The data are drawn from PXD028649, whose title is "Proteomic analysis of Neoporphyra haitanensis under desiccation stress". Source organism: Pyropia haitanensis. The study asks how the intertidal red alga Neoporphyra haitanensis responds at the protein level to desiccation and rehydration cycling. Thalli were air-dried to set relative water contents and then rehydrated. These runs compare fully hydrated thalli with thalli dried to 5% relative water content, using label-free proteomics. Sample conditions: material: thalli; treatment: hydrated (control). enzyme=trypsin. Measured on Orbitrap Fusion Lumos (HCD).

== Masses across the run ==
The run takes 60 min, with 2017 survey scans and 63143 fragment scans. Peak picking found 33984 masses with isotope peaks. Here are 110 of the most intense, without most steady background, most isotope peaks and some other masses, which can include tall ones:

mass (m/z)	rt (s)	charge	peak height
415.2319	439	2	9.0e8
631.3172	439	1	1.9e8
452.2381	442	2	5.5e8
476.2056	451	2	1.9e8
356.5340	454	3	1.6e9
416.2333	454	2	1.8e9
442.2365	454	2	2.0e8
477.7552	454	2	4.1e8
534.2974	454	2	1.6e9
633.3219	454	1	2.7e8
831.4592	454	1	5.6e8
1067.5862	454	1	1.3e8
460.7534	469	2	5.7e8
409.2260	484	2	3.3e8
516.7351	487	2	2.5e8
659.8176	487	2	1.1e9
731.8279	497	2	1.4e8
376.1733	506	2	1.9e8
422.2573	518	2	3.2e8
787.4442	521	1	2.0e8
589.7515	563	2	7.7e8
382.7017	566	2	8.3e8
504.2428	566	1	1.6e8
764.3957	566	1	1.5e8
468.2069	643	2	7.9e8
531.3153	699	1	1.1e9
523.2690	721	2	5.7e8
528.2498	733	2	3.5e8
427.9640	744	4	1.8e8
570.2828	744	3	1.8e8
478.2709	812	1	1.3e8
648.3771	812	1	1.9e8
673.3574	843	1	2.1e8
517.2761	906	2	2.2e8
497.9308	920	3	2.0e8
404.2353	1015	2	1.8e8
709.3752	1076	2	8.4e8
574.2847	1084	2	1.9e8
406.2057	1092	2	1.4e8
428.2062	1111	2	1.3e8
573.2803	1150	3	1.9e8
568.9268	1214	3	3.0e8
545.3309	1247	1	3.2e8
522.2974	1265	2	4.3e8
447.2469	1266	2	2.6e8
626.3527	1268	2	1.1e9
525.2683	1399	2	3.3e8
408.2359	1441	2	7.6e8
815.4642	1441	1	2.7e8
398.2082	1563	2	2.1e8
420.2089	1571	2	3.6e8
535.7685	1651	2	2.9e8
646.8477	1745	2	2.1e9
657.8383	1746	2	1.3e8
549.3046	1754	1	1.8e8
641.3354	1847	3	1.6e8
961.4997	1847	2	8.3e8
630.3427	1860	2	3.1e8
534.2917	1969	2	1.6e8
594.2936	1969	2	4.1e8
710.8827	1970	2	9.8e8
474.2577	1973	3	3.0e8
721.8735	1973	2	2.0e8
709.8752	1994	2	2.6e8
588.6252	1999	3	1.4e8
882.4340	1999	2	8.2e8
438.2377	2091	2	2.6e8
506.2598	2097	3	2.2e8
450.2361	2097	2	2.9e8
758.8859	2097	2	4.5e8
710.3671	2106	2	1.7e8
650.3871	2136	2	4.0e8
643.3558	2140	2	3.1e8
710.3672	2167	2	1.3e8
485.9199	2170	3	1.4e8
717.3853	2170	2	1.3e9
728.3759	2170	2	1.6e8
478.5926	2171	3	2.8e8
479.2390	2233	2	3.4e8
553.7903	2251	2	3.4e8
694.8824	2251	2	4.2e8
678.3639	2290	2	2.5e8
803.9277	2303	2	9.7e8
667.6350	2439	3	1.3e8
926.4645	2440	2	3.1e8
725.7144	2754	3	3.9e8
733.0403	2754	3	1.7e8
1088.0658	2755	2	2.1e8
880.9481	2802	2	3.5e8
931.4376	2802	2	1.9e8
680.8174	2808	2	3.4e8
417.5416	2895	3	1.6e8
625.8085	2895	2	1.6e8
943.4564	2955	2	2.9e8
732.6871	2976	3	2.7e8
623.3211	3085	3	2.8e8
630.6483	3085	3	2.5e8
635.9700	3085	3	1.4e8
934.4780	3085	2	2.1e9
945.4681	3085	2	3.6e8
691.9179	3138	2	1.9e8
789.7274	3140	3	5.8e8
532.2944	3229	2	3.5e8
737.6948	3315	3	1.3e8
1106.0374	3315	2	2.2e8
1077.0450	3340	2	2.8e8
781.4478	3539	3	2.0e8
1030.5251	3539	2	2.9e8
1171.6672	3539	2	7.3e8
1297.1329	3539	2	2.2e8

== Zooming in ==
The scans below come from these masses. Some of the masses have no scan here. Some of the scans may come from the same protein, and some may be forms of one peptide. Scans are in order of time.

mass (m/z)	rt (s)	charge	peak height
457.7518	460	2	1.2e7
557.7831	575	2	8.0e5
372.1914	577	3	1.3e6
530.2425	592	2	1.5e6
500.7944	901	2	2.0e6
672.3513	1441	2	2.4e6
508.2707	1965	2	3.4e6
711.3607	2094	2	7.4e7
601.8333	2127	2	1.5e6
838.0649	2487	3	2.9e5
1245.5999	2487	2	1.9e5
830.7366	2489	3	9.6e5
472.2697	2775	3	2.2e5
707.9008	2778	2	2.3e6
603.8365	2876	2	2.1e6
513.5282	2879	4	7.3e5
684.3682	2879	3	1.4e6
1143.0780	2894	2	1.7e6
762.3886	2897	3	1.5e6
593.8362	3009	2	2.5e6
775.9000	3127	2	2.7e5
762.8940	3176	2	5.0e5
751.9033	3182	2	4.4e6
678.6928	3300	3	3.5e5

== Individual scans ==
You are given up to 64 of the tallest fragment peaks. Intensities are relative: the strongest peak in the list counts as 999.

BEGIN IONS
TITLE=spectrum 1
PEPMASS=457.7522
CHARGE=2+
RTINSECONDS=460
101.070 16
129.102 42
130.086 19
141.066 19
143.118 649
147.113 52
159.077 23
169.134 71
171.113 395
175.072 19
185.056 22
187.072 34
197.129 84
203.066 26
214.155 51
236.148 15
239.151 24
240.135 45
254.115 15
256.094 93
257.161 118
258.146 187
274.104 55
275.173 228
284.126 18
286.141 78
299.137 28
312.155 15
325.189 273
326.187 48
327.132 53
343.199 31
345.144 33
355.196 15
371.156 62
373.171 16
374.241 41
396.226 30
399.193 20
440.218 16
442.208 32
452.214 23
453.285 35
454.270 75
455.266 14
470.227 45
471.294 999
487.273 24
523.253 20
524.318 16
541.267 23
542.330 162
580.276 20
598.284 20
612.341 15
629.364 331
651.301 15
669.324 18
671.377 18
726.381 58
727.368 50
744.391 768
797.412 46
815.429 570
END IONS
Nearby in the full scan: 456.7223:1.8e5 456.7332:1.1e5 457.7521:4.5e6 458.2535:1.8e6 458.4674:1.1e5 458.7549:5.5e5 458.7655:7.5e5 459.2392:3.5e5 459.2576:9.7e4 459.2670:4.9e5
Assigned peaks:
147.113,y1+
275.173,y2+
374.241,y3+
471.294,y4+
236.148,y4++
542.330,y5+
629.364,y6+
744.391,y7+
815.429,y8+
171.113,b2+
286.141,b3+
373.171,b4+
541.267,b6+
129.102,y1-H2O+
130.086,y1-NH3+
257.161,y2-H2O+
453.285,y4-H2O+
454.270,y4-NH3+
612.341,y6-NH3+
726.381,y7-H2O+
727.368,y7-NH3+
797.412,y8-H2O+
523.253,b6-H2O+
143.118,a2+
258.146,a3+
141.066,internal SA-H2O
159.077,internal SA
169.134,internal PV-CO
175.072,internal DS-CO
185.056,internal DS-H2O
187.072,internal AD
197.129,internal PV
203.066,internal DS
256.094,internal ADS-H2O
274.104,internal ADS
325.189,internal PVQ
345.144,internal ADSA
355.196,internal SAPV
371.156,internal DSAP
396.226,internal APVQ
101.070,immonium Q
ID: VADSAPVQK
Confidence in the match: 0.99

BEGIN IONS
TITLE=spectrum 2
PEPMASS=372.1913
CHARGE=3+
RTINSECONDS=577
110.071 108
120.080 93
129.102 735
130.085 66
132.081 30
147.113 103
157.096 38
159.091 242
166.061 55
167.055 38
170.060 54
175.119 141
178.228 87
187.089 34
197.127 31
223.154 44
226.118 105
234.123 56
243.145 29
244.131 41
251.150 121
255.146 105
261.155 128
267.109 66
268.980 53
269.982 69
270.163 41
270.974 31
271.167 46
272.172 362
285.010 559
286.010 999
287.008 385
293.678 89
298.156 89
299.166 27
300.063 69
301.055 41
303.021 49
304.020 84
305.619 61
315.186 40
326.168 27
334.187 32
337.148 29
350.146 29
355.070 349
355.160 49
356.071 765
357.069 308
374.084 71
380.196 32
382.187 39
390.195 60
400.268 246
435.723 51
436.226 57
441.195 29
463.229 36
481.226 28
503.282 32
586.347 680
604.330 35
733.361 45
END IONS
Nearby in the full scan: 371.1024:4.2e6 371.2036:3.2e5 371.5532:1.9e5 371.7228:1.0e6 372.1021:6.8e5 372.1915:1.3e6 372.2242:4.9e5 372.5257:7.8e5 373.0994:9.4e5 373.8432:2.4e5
Assigned peaks:
147.113,y1+
261.155,y2+
390.195,y3+
503.282,y4+
604.330,y5+
733.361,y6+
435.723,y7++
382.187,b3+
129.102,y1-H2O+
130.085,y1-NH3+
243.145,y2-H2O+
244.131,y2-NH3+
187.089,y3-NH3++
110.071,immonium H
436.226,y7++ isotope
ID: MLHETIENK
Confidence in the match: 0.90

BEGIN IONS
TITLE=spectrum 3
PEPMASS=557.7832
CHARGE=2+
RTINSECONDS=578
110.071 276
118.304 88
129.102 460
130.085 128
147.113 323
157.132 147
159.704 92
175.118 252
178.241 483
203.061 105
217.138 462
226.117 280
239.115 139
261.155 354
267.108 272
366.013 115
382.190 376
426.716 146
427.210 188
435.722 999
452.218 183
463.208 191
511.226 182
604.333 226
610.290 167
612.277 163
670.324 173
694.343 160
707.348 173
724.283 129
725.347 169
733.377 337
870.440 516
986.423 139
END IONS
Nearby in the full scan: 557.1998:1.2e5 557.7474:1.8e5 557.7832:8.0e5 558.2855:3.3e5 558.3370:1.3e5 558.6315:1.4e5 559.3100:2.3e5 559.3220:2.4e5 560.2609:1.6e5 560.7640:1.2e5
The same neutral mass as scan 2, in a different charge state and at about the same time. The peaks in common include that scan's b3+, y1+, y2+, y5+, y6+ and y7++.
Assigned peaks:
147.113,y1+
261.155,y2+
604.333,y5+
733.377,y6+
870.440,y7+
435.722,y7++
382.190,b3+
511.226,b4+
612.277,b5+
129.102,y1-H2O+
130.085,y1-NH3+
426.716,y7-H2O++
427.210,y7-NH3++
707.348,b6-H2O+
217.138,a2+
239.115,internal HE-CO
267.108,internal HE
110.071,immonium H
ID: MLHETIENK
Confidence in the match: 0.99

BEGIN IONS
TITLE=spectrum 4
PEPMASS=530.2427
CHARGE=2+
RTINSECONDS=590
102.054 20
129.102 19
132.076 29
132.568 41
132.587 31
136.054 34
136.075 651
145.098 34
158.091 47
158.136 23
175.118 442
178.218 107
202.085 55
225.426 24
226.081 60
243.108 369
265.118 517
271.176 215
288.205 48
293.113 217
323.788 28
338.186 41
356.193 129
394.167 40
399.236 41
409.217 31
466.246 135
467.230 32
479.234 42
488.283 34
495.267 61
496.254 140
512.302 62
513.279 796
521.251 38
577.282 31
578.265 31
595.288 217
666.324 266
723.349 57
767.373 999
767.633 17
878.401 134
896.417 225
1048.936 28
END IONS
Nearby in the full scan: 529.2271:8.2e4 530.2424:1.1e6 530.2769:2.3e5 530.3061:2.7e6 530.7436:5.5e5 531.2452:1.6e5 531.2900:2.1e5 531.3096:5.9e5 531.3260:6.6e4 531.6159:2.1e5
Assigned peaks:
175.118,y1+
338.186,y2+
466.246,y3+
595.288,y4+
666.324,y5+
767.373,y6+
896.417,y7+
293.113,b2+
394.167,b3+
158.091,y1-NH3+
577.282,y4-H2O+
578.265,y4-NH3+
878.401,y7-H2O+
265.118,a2+
136.075,immonium Y
ID: YETAEQYR
Confidence in the match: 0.99

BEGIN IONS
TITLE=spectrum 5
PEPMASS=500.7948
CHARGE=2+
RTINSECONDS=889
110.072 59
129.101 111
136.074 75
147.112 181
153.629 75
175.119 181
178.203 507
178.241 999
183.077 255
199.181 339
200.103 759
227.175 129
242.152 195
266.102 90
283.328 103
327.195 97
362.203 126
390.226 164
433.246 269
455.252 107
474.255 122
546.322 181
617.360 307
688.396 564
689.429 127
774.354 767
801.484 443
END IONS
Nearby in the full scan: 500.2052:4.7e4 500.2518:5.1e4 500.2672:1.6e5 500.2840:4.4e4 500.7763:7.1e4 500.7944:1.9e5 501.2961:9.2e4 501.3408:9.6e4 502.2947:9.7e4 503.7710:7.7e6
Assigned peaks:
147.112,y1+
362.203,y3+
433.246,y4+
546.322,y5+
617.360,y6+
688.396,y7+
801.484,y8+
200.103,b2+
129.101,y1-H2O+
183.077,b2-NH3+
242.152,internal QI
ID: AQIAAIAQSK
Confidence in the match: 0.99

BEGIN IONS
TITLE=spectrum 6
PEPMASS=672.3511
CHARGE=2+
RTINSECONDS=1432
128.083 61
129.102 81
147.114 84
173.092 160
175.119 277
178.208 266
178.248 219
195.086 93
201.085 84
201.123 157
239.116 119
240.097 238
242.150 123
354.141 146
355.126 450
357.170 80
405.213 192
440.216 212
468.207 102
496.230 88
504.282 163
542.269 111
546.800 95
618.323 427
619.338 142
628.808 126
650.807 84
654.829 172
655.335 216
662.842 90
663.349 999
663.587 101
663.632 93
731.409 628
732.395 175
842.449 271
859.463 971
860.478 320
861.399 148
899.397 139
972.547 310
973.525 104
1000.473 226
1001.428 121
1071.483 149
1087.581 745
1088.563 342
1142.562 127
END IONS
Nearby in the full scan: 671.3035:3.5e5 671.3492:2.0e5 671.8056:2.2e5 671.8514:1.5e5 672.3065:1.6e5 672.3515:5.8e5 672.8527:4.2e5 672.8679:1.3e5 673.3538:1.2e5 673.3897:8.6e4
Assigned peaks:
175.119,y1+
405.213,y3+
504.282,y4+
618.323,y5+
731.409,y6+
859.463,y7+
972.547,y8+
1087.581,y9+
842.449,y7-NH3+
239.116,b2-H2O+
240.097,b2-NH3+
354.141,b3-H2O+
355.126,b3-NH3+
468.207,b4-NH3+
663.349,prec-H2O++
201.123,internal VT
242.150,internal IQ
ID: QQDIQLNVTER
Confidence in the match: 0.99

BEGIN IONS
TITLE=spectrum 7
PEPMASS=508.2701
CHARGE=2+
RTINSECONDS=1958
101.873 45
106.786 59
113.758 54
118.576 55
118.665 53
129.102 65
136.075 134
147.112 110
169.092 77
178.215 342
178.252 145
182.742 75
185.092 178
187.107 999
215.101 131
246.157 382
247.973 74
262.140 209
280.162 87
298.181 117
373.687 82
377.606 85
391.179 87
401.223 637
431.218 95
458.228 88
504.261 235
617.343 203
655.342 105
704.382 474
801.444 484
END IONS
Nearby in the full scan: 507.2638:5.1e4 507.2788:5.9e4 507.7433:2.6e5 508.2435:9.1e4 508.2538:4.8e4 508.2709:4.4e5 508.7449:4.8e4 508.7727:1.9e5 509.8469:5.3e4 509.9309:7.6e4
Assigned peaks:
147.112,y1+
262.140,y2+
391.179,y3+
504.261,y4+
617.343,y5+
704.382,y6+
801.444,y7+
401.223,y7++
215.101,b2+
129.102,y1-H2O+
187.107,a2+
185.092,internal PS
ID: DVPSILEDK
Confidence in the match: 0.99

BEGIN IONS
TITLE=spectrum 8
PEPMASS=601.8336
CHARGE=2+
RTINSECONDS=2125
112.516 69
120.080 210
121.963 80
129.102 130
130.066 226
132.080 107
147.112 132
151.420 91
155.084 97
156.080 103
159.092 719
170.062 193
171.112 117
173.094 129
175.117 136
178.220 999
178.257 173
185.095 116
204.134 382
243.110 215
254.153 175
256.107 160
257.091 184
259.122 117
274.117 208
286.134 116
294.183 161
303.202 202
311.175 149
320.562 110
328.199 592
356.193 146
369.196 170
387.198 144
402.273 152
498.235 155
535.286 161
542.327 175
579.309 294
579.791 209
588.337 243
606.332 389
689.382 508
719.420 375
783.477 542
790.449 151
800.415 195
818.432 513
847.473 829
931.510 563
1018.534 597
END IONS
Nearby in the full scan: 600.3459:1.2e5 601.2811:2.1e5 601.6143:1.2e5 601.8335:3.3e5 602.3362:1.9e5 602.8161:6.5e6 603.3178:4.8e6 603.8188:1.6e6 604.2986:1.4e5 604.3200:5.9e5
Assigned peaks:
147.112,y1+
535.286,y5+
606.332,y6+
719.420,y7+
790.449,y8+
847.473,y9+
243.110,b4+
356.193,b5+
129.102,y1-H2O+
542.327,y6-CH4SO+
783.477,y9-CH4SO+
328.199,a5+
ID: GAGGLGALAAGM[+15.9949]LK
Confidence in the match: 0.99

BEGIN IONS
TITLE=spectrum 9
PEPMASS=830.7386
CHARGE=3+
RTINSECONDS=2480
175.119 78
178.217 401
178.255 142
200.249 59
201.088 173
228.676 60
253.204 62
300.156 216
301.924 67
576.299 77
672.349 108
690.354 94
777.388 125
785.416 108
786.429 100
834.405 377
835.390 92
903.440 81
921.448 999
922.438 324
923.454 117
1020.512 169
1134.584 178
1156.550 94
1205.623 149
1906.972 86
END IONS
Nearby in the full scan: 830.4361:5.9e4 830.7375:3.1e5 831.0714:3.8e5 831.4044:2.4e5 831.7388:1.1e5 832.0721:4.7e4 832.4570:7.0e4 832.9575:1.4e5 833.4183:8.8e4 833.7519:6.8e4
Assigned peaks:
175.119,y1+
576.299,y5+
690.354,y6+
777.388,y7+
834.405,y8+
921.448,y9+
1020.512,y10+
201.088,b2+
300.156,b3+
672.349,b6+
785.416,b7+
1156.550,b11+
903.440,y9-H2O+
ID: AEVIQMLGENAEANVSGSNTTQAR
Confidence in the match: 0.99

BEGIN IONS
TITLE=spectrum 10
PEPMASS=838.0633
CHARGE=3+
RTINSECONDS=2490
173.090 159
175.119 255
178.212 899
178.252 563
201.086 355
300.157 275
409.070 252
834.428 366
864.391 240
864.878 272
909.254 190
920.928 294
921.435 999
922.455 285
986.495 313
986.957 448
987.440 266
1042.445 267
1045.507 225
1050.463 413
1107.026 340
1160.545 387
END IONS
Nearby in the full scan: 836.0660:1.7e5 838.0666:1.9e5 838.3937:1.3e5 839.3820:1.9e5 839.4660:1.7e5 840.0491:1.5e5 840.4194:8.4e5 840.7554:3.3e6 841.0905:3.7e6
Assigned peaks:
175.119,y1+
921.435,y9+
864.391,y17++
920.928,y18++
1050.463,y20++
1107.026,y21++
201.086,b2+
300.157,b3+
1160.545,b11-H2O+
173.090,a2+
ID: AEVIQMLGENAEANVSGSNTTQAR, carrying a sodium ion in place of a proton (+21.982 Da) at an undetermined site
Confidence in the match: 0.40

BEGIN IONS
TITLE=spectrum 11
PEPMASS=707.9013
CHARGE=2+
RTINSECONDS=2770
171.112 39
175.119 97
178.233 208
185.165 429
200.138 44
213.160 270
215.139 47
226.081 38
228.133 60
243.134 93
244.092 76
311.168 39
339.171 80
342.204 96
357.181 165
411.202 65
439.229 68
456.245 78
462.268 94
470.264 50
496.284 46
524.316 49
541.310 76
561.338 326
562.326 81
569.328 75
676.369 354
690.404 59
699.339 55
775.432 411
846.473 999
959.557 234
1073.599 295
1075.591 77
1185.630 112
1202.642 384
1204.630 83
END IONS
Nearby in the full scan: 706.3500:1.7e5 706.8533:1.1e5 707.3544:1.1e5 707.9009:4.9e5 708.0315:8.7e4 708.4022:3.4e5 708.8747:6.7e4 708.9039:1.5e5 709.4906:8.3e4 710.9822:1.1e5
Assigned peaks:
175.119,y1+
462.268,y4+
561.338,y5+
676.369,y6+
775.432,y7+
846.473,y8+
959.557,y9+
1073.599,y10+
1202.642,y11+
213.160,b2+
342.204,b3+
456.245,b4+
569.328,b5+
185.165,a2+
171.112,internal AV
200.138,internal NL-CO
215.139,internal LE-CO
226.081,internal EN-H2O
228.133,internal NL
243.134,internal LE
244.092,internal EN
470.264,internal LENL
ID: VLENLAVDVSSIR
Confidence in the match: 0.99

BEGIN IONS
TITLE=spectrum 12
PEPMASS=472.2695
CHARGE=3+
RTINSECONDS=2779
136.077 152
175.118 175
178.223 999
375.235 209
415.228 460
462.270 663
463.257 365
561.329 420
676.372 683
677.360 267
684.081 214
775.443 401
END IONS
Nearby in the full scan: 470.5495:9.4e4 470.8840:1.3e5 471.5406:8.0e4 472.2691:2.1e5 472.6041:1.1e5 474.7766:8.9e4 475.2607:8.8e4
The same neutral mass as scan 11, at another charge and at about the same time. The peaks in common include scan 11's y1+, y4+, y5+, y6+ and y7+.
Assigned peaks:
175.118,y1+
375.235,y3+
462.270,y4+
561.329,y5+
676.372,y6+
775.443,y7+
415.228,y8-NH3++
ID: VLENLAVDVSSIR
Confidence in the match: 0.99

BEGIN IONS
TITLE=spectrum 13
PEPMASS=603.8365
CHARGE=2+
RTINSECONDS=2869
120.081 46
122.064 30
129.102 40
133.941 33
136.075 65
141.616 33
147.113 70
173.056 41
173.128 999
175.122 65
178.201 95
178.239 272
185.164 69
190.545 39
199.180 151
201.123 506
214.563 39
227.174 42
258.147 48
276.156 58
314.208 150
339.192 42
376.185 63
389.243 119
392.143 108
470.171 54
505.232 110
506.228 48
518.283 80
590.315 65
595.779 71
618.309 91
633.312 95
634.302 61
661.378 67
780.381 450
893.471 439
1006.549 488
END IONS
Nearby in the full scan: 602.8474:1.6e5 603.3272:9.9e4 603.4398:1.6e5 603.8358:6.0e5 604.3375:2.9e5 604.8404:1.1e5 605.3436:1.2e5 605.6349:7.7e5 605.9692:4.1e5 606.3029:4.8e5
Assigned peaks:
147.113,y1+
276.156,y2+
389.243,y3+
518.283,y4+
633.312,y5+
780.381,y6+
893.471,y7+
1006.549,y8+
201.123,b2+
314.208,b3+
129.102,y1-H2O+
258.147,y2-H2O+
173.128,a2+
199.180,internal IL-CO
227.174,internal IL
505.232,internal LFDE
120.081,immonium F
ID: TVILFDEIEK
Confidence in the match: 0.99

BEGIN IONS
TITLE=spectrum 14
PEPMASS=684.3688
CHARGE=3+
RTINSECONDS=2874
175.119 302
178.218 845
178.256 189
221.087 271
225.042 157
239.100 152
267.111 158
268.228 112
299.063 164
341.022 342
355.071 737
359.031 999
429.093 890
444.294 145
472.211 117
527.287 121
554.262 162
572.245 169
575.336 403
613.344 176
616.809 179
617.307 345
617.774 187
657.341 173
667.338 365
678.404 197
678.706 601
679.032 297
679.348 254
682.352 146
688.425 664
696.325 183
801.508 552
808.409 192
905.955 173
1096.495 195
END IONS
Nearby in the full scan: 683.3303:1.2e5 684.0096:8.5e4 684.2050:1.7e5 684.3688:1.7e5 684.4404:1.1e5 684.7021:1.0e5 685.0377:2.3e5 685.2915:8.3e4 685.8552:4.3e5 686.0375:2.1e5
Assigned peaks:
175.119,y1+
444.294,y4+
575.336,y5+
688.425,y6+
801.508,y7+
613.344,y11++
682.352,b12++
696.325,b6-NH3+
808.409,b7-H2O+
1096.495,b10-NH3+
616.809,b11-H2O++
678.706,prec-NH3+++
ID: QLGHNYIGTEHLLMGLVR
Confidence in the match: 0.90

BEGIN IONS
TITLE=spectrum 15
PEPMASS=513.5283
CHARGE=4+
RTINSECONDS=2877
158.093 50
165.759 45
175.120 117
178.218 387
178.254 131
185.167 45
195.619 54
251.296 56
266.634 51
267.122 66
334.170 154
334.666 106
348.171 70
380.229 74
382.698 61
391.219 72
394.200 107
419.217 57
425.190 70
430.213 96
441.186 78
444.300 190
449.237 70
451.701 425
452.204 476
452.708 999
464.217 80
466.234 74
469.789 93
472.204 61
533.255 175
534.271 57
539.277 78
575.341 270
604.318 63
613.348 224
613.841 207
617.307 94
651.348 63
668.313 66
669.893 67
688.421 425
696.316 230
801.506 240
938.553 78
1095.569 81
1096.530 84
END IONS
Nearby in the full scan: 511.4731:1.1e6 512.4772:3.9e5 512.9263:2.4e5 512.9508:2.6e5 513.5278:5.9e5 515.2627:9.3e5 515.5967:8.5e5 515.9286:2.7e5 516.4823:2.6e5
Same neutral mass as scan 14, in a different charge state and at about the same time. The peaks in common include scan 14's y1+, y4+, y5+, y6+, y7+ and y11++.
Assigned peaks:
175.120,y1+
444.300,y4+
575.341,y5+
688.421,y6+
801.506,y7+
938.553,y8+
469.789,y8++
613.348,y11++
669.893,y12++
158.093,y1-NH3+
533.255,b5-NH3+
266.634,b5-H2O++
267.122,b5-NH3++
696.316,b6-NH3+
348.171,b6-H2O++
1096.530,b10-NH3+
ID: QLGHNYIGTEHLLMGLVR
Confidence in the match: 0.90

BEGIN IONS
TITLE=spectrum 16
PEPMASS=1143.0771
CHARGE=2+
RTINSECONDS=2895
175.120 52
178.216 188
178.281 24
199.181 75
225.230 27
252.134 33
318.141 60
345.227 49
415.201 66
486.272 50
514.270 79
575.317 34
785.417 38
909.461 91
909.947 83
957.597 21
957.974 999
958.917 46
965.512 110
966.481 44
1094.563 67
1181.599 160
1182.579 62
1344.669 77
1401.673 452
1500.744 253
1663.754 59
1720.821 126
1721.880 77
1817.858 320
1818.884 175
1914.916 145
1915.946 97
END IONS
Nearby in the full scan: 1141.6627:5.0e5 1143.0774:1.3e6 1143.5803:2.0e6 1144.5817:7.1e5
Assigned peaks:
175.120,y1+
345.227,y3+
575.317,y5+
965.512,y9+
1094.563,y10+
1181.599,y11+
1344.669,y12+
1401.673,y13+
1500.744,y14+
1720.821,y16+
1817.858,y17+
909.461,y17++
1914.916,y18+
957.974,y18++
785.417,b8+
199.181,a2+
252.134,internal PPG
415.201,internal PPGY
514.270,internal PPGYV
ID: LIGSPPGYVGYSEGGYLTEAVR
Confidence in the match: 0.99

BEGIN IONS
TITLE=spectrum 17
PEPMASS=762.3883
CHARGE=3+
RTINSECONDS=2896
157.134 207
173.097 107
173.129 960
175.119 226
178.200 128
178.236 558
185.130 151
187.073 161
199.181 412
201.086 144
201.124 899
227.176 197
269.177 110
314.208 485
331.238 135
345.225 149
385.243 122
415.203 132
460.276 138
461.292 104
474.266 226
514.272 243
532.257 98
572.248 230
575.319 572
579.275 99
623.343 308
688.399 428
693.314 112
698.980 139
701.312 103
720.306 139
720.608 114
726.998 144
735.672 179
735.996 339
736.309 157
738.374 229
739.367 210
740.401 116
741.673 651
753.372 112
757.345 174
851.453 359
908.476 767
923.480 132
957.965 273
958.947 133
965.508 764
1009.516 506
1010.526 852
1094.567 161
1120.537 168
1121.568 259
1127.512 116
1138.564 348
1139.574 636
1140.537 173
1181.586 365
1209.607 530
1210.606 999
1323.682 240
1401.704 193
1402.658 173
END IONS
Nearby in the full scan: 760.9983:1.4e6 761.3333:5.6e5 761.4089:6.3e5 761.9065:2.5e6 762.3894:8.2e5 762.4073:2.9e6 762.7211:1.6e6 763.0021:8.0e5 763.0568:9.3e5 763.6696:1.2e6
Same neutral mass as scan 16, in a different charge state and at about the same time. Recurring here: scan 16's y1+, y3+, y5+, y9+, y10+, y11+ and y18++.
Assigned peaks:
175.119,y1+
345.225,y3+
474.266,y4+
575.319,y5+
688.399,y6+
851.453,y7+
908.476,y8+
965.508,y9+
1094.567,y10+
1181.586,y11+
957.965,y18++
227.176,b2+
199.181,a2+
ID: LIGSPPGYVGYSEGGYLTEAVR
Confidence in the match: 0.99

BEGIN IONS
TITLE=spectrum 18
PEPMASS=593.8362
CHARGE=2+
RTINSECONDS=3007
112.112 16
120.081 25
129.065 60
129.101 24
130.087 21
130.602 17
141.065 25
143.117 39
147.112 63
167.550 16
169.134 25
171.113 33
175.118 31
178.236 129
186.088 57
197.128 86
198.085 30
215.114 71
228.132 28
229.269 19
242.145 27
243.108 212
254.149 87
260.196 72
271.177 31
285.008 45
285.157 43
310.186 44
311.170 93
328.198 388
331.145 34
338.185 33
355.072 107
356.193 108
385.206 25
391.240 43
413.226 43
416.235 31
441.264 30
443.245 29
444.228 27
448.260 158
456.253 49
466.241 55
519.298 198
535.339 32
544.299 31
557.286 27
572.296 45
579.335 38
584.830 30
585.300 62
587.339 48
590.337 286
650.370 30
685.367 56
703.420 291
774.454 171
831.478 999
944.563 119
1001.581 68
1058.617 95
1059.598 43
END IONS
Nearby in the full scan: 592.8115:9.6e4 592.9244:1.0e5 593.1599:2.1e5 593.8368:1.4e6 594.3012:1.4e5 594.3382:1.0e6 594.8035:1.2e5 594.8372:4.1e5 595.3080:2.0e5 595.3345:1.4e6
Compared with scan 8, the neutral mass is about 15.99 Da lighter. Recurring here: that scan's b4+, b5+ and y1+. Moved by the same mass: scan 8's y5+ to 519.298, y6+ to 590.337, y7+ to 703.420, y8+ to 774.454, y9+ to 831.478.
Assigned peaks:
147.112,y1+
260.196,y2+
391.240,y3+
448.260,y4+
519.298,y5+
590.337,y6+
703.420,y7+
774.454,y8+
831.478,y9+
416.235,y9++
944.563,y10+
1001.581,y11+
1058.617,y12+
129.065,b2+
186.088,b3+
243.108,b4+
356.193,b5+
130.087,y1-NH3+
338.185,b5-H2O+
466.241,b7-H2O+
579.335,b8-H2O+
650.370,b9-H2O+
215.114,a4+
328.198,a5+
584.830,prec-H2O++
143.117,internal GL-CO
171.113,internal GL
285.157,internal GGLG
331.145,internal AAGM
ID: GAGGLGALAAGMLK
Confidence in the match: 0.99

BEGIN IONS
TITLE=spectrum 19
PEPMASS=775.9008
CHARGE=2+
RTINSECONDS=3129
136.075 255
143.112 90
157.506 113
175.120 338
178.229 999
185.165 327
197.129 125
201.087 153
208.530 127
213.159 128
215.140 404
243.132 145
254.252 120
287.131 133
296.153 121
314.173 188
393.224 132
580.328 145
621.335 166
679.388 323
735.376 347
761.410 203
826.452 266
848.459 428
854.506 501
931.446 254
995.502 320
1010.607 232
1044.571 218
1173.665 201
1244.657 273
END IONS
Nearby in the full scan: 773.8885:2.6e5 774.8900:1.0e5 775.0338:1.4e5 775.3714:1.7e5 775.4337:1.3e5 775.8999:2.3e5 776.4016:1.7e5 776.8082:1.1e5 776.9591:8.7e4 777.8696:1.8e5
Assigned peaks:
175.120,y1+
393.224,y3+
621.335,y5+
735.376,y6+
848.459,y7+
995.502,y8+
243.132,b2+
314.173,b3+
1244.657,y11-CH4SO+
215.140,a2+
ID: EIAELM[+15.9949]LNEVFAR
Confidence in the match: 0.99

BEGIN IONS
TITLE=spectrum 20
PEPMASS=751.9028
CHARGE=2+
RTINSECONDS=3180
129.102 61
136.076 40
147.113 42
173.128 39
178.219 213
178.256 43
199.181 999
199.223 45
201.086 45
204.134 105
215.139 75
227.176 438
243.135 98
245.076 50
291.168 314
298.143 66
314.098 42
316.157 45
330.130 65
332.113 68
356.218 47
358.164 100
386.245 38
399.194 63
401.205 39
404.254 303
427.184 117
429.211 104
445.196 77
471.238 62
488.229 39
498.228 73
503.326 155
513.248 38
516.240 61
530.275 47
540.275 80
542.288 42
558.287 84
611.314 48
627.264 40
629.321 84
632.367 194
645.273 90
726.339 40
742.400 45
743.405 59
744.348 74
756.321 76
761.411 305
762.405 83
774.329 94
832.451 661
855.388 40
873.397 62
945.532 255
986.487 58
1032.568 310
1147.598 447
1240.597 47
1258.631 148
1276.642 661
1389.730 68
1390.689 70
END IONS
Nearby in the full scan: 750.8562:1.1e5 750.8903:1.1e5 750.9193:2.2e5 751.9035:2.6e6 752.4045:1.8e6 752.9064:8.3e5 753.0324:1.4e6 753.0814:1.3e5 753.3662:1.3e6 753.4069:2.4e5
Assigned peaks:
147.113,y1+
204.134,y2+
291.168,y3+
404.254,y4+
503.326,y5+
632.367,y6+
761.411,y7+
832.451,y8+
945.532,y9+
1032.568,y10+
1147.598,y11+
1276.642,y12+
1389.730,y13+
227.176,b2+
356.218,b3+
471.238,b4+
558.287,b5+
742.400,b7+
129.102,y1-H2O+
386.245,y4-H2O+
743.405,y7-H2O+
1258.631,y12-H2O+
540.275,b5-H2O+
199.181,a2+
215.139,internal LE-CO
243.135,internal LE
314.098,internal EDS-H2O
330.130,internal AEE
332.113,internal EDS
358.164,internal LED
401.205,internal SLAE
445.196,internal LEDS
ID: LLEDSLAEEVLSGK
Confidence in the match: 0.99

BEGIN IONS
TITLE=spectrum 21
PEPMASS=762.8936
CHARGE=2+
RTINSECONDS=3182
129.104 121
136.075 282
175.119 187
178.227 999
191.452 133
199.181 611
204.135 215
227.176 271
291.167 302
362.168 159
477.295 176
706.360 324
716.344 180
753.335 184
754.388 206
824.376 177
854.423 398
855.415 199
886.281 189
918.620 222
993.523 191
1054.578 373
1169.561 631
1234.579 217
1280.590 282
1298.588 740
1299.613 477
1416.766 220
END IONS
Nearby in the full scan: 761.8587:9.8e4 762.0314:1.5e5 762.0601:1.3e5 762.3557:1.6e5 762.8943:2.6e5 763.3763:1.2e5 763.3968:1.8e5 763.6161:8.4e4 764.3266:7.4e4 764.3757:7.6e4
Assigned peaks:
204.135,y2+
291.167,y3+
854.423,y8+
1169.561,y11+
706.360,y13++
227.176,b2+
129.104,y1-H2O+
1280.590,y12-H2O+
199.181,a2+
754.388,prec-NH3++
ID: LLEDSLAEEVLSGK plus a sodium ion in place of a proton (+21.982 Da), site not determined
Confidence in the match: 0.40

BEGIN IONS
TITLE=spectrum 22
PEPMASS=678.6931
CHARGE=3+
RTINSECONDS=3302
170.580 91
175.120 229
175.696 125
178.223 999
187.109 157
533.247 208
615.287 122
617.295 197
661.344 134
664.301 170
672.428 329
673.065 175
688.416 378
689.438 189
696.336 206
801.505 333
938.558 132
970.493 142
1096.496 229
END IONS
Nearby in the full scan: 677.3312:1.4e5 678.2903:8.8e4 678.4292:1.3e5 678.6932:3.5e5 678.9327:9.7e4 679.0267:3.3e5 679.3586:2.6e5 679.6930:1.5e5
Against scan 15, the neutral mass is about 17.03 Da lighter. Shared peaks include scan 15's y1+, y6+, y7+ and y8+.
Assigned peaks:
175.120,y1+
688.416,y6+
801.505,y7+
938.558,y8+
533.247,b5+
1096.496,b10+
617.295,b11++
ID: [-17.0265]-QLGHNYIGTEHLLMGLVR
Confidence in the match: 0.90

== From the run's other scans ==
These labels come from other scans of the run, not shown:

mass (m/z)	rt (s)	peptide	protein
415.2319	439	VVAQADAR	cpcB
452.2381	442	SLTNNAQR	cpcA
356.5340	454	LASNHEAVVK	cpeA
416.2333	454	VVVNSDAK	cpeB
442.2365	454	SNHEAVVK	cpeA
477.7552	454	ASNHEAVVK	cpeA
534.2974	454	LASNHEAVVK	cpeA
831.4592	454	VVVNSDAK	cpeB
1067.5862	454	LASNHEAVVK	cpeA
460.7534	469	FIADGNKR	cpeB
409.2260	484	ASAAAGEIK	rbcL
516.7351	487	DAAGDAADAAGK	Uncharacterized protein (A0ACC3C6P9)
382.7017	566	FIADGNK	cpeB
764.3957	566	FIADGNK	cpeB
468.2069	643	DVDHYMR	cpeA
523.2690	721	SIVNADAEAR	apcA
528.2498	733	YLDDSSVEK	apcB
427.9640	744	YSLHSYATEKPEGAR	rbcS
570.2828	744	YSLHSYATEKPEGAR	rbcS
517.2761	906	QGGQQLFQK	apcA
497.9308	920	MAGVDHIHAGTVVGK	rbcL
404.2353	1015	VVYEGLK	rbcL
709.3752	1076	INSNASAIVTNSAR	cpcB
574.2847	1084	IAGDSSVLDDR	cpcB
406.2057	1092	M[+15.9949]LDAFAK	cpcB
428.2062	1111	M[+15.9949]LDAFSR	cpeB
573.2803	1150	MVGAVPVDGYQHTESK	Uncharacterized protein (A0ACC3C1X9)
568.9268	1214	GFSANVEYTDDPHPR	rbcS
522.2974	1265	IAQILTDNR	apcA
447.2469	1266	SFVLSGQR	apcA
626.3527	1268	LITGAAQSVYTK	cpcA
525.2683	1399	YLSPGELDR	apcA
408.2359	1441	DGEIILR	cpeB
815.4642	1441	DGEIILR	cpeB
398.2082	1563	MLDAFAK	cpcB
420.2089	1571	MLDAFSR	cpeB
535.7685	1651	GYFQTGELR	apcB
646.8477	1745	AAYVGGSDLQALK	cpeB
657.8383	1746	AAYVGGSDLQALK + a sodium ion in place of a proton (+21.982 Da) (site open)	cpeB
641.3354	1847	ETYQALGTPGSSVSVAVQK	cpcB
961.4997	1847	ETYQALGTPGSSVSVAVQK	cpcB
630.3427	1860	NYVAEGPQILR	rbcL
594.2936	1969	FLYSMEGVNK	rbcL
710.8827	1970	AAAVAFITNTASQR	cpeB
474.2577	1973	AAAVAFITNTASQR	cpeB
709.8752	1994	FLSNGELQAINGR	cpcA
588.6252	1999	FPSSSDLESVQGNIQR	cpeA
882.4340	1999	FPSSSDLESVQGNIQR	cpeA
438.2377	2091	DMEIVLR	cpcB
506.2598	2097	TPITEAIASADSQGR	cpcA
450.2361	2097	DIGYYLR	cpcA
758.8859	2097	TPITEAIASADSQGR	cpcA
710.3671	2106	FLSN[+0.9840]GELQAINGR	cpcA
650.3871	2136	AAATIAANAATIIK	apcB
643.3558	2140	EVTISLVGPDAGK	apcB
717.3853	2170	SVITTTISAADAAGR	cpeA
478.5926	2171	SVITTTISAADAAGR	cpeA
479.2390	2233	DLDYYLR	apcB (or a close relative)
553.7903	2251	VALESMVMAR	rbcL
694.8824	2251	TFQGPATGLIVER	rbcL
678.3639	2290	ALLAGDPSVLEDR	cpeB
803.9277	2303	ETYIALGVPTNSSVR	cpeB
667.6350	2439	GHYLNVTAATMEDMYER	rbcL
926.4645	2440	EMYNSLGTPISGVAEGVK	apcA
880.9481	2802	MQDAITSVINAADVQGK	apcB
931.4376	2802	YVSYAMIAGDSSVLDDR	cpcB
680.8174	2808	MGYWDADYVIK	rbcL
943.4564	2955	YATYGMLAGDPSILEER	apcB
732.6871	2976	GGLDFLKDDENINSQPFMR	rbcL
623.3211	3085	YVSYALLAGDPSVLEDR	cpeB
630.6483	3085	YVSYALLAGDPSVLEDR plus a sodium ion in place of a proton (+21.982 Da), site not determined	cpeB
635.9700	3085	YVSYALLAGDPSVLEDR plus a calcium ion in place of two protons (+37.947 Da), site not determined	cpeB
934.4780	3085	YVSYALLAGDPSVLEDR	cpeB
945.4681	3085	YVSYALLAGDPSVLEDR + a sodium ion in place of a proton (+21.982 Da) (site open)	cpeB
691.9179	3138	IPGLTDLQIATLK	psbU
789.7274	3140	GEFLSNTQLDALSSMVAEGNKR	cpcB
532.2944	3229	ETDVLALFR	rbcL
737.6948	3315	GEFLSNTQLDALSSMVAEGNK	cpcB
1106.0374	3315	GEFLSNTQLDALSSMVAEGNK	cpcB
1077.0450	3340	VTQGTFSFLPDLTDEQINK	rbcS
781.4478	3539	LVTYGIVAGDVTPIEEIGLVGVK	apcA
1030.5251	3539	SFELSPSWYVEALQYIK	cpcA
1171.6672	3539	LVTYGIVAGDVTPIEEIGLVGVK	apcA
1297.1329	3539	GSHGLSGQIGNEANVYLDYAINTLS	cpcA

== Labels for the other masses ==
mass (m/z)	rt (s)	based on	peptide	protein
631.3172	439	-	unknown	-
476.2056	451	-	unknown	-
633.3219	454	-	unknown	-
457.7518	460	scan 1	VADSAPVQK	Uncharacterized protein (A0ACC3BJ97)
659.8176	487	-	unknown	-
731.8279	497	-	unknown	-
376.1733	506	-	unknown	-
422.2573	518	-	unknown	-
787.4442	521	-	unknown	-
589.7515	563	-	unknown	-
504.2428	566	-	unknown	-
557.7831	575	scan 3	MLHETIENK	Uncharacterized protein (A0ACC3BJ97)
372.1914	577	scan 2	MLHETIENK	Uncharacterized protein (A0ACC3BJ97)
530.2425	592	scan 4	YETAEQYR	clpC
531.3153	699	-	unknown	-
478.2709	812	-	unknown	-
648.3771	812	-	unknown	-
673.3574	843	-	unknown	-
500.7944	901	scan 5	AQIAAIAQSK	clpC
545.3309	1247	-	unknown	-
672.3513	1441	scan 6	QQDIQLNVTER	clpC
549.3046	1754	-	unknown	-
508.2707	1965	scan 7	DVPSILEDK	clpC
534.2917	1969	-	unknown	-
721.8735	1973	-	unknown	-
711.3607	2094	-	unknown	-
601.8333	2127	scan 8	GAGGLGALAAGM[+15.9949]LK	Uncharacterized protein (A0ACC3BJ97)
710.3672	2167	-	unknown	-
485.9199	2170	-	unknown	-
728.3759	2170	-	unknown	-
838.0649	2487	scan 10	AEVIQMLGENAEANVSGSNTTQAR and a sodium ion in place of a proton (+21.982 Da), position not fixed by the fragments (only a guess)	clpC, if the peptide is right
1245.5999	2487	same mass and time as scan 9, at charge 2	AEVIQMLGENAEANVSGSNTTQAR	clpC
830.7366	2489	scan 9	AEVIQMLGENAEANVSGSNTTQAR	clpC
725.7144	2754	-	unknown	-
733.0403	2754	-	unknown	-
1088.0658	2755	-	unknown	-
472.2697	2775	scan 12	VLENLAVDVSSIR	clpC
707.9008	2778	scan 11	VLENLAVDVSSIR	clpC
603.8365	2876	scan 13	TVILFDEIEK	clpC
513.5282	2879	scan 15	QLGHNYIGTEHLLMGLVR	clpC
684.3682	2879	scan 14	QLGHNYIGTEHLLMGLVR	clpC
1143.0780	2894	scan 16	LIGSPPGYVGYSEGGYLTEAVR	clpC
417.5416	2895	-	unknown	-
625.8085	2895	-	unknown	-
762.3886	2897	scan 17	LIGSPPGYVGYSEGGYLTEAVR	clpC
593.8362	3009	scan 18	GAGGLGALAAGMLK	Uncharacterized protein (A0ACC3BJ97)
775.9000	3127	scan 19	EIAELM[+15.9949]LNEVFAR	clpC
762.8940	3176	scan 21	LLEDSLAEEVLSGK, carrying a sodium ion in place of a proton (+21.982 Da) at an undetermined site (only a guess)	clpC, if the peptide is right
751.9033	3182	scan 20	LLEDSLAEEVLSGK	clpC
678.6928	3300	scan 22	[-17.0265]-QLGHNYIGTEHLLMGLVR	clpC

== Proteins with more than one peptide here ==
- Scans 1, 2, 3, 8 and 18: 3 peptides of Uncharacterized protein (I4F81_000607, A0ACC3BJ97, Pyropia yezoensis). These scans cover residues 24-32, 41-49 and 149-162 of its 163 residues.
- Scans 4, 5, 6, 7, 9, 11, 12, 13, 14, 15, 16, 17, 19, 20 and 22: 11 peptides of ATP-dependent Clp protease ATP-binding subunit ClpA homolog (clpC, Q1XDF4, Pyropia yezoensis). These scans cover residues 97-114, 123-159, 231-239, 438-445, 453-462, 590-611, 616-625, 728-740, 743-753 and 779-792 of its 821 residues. Scans 10 and 21 may belong here too.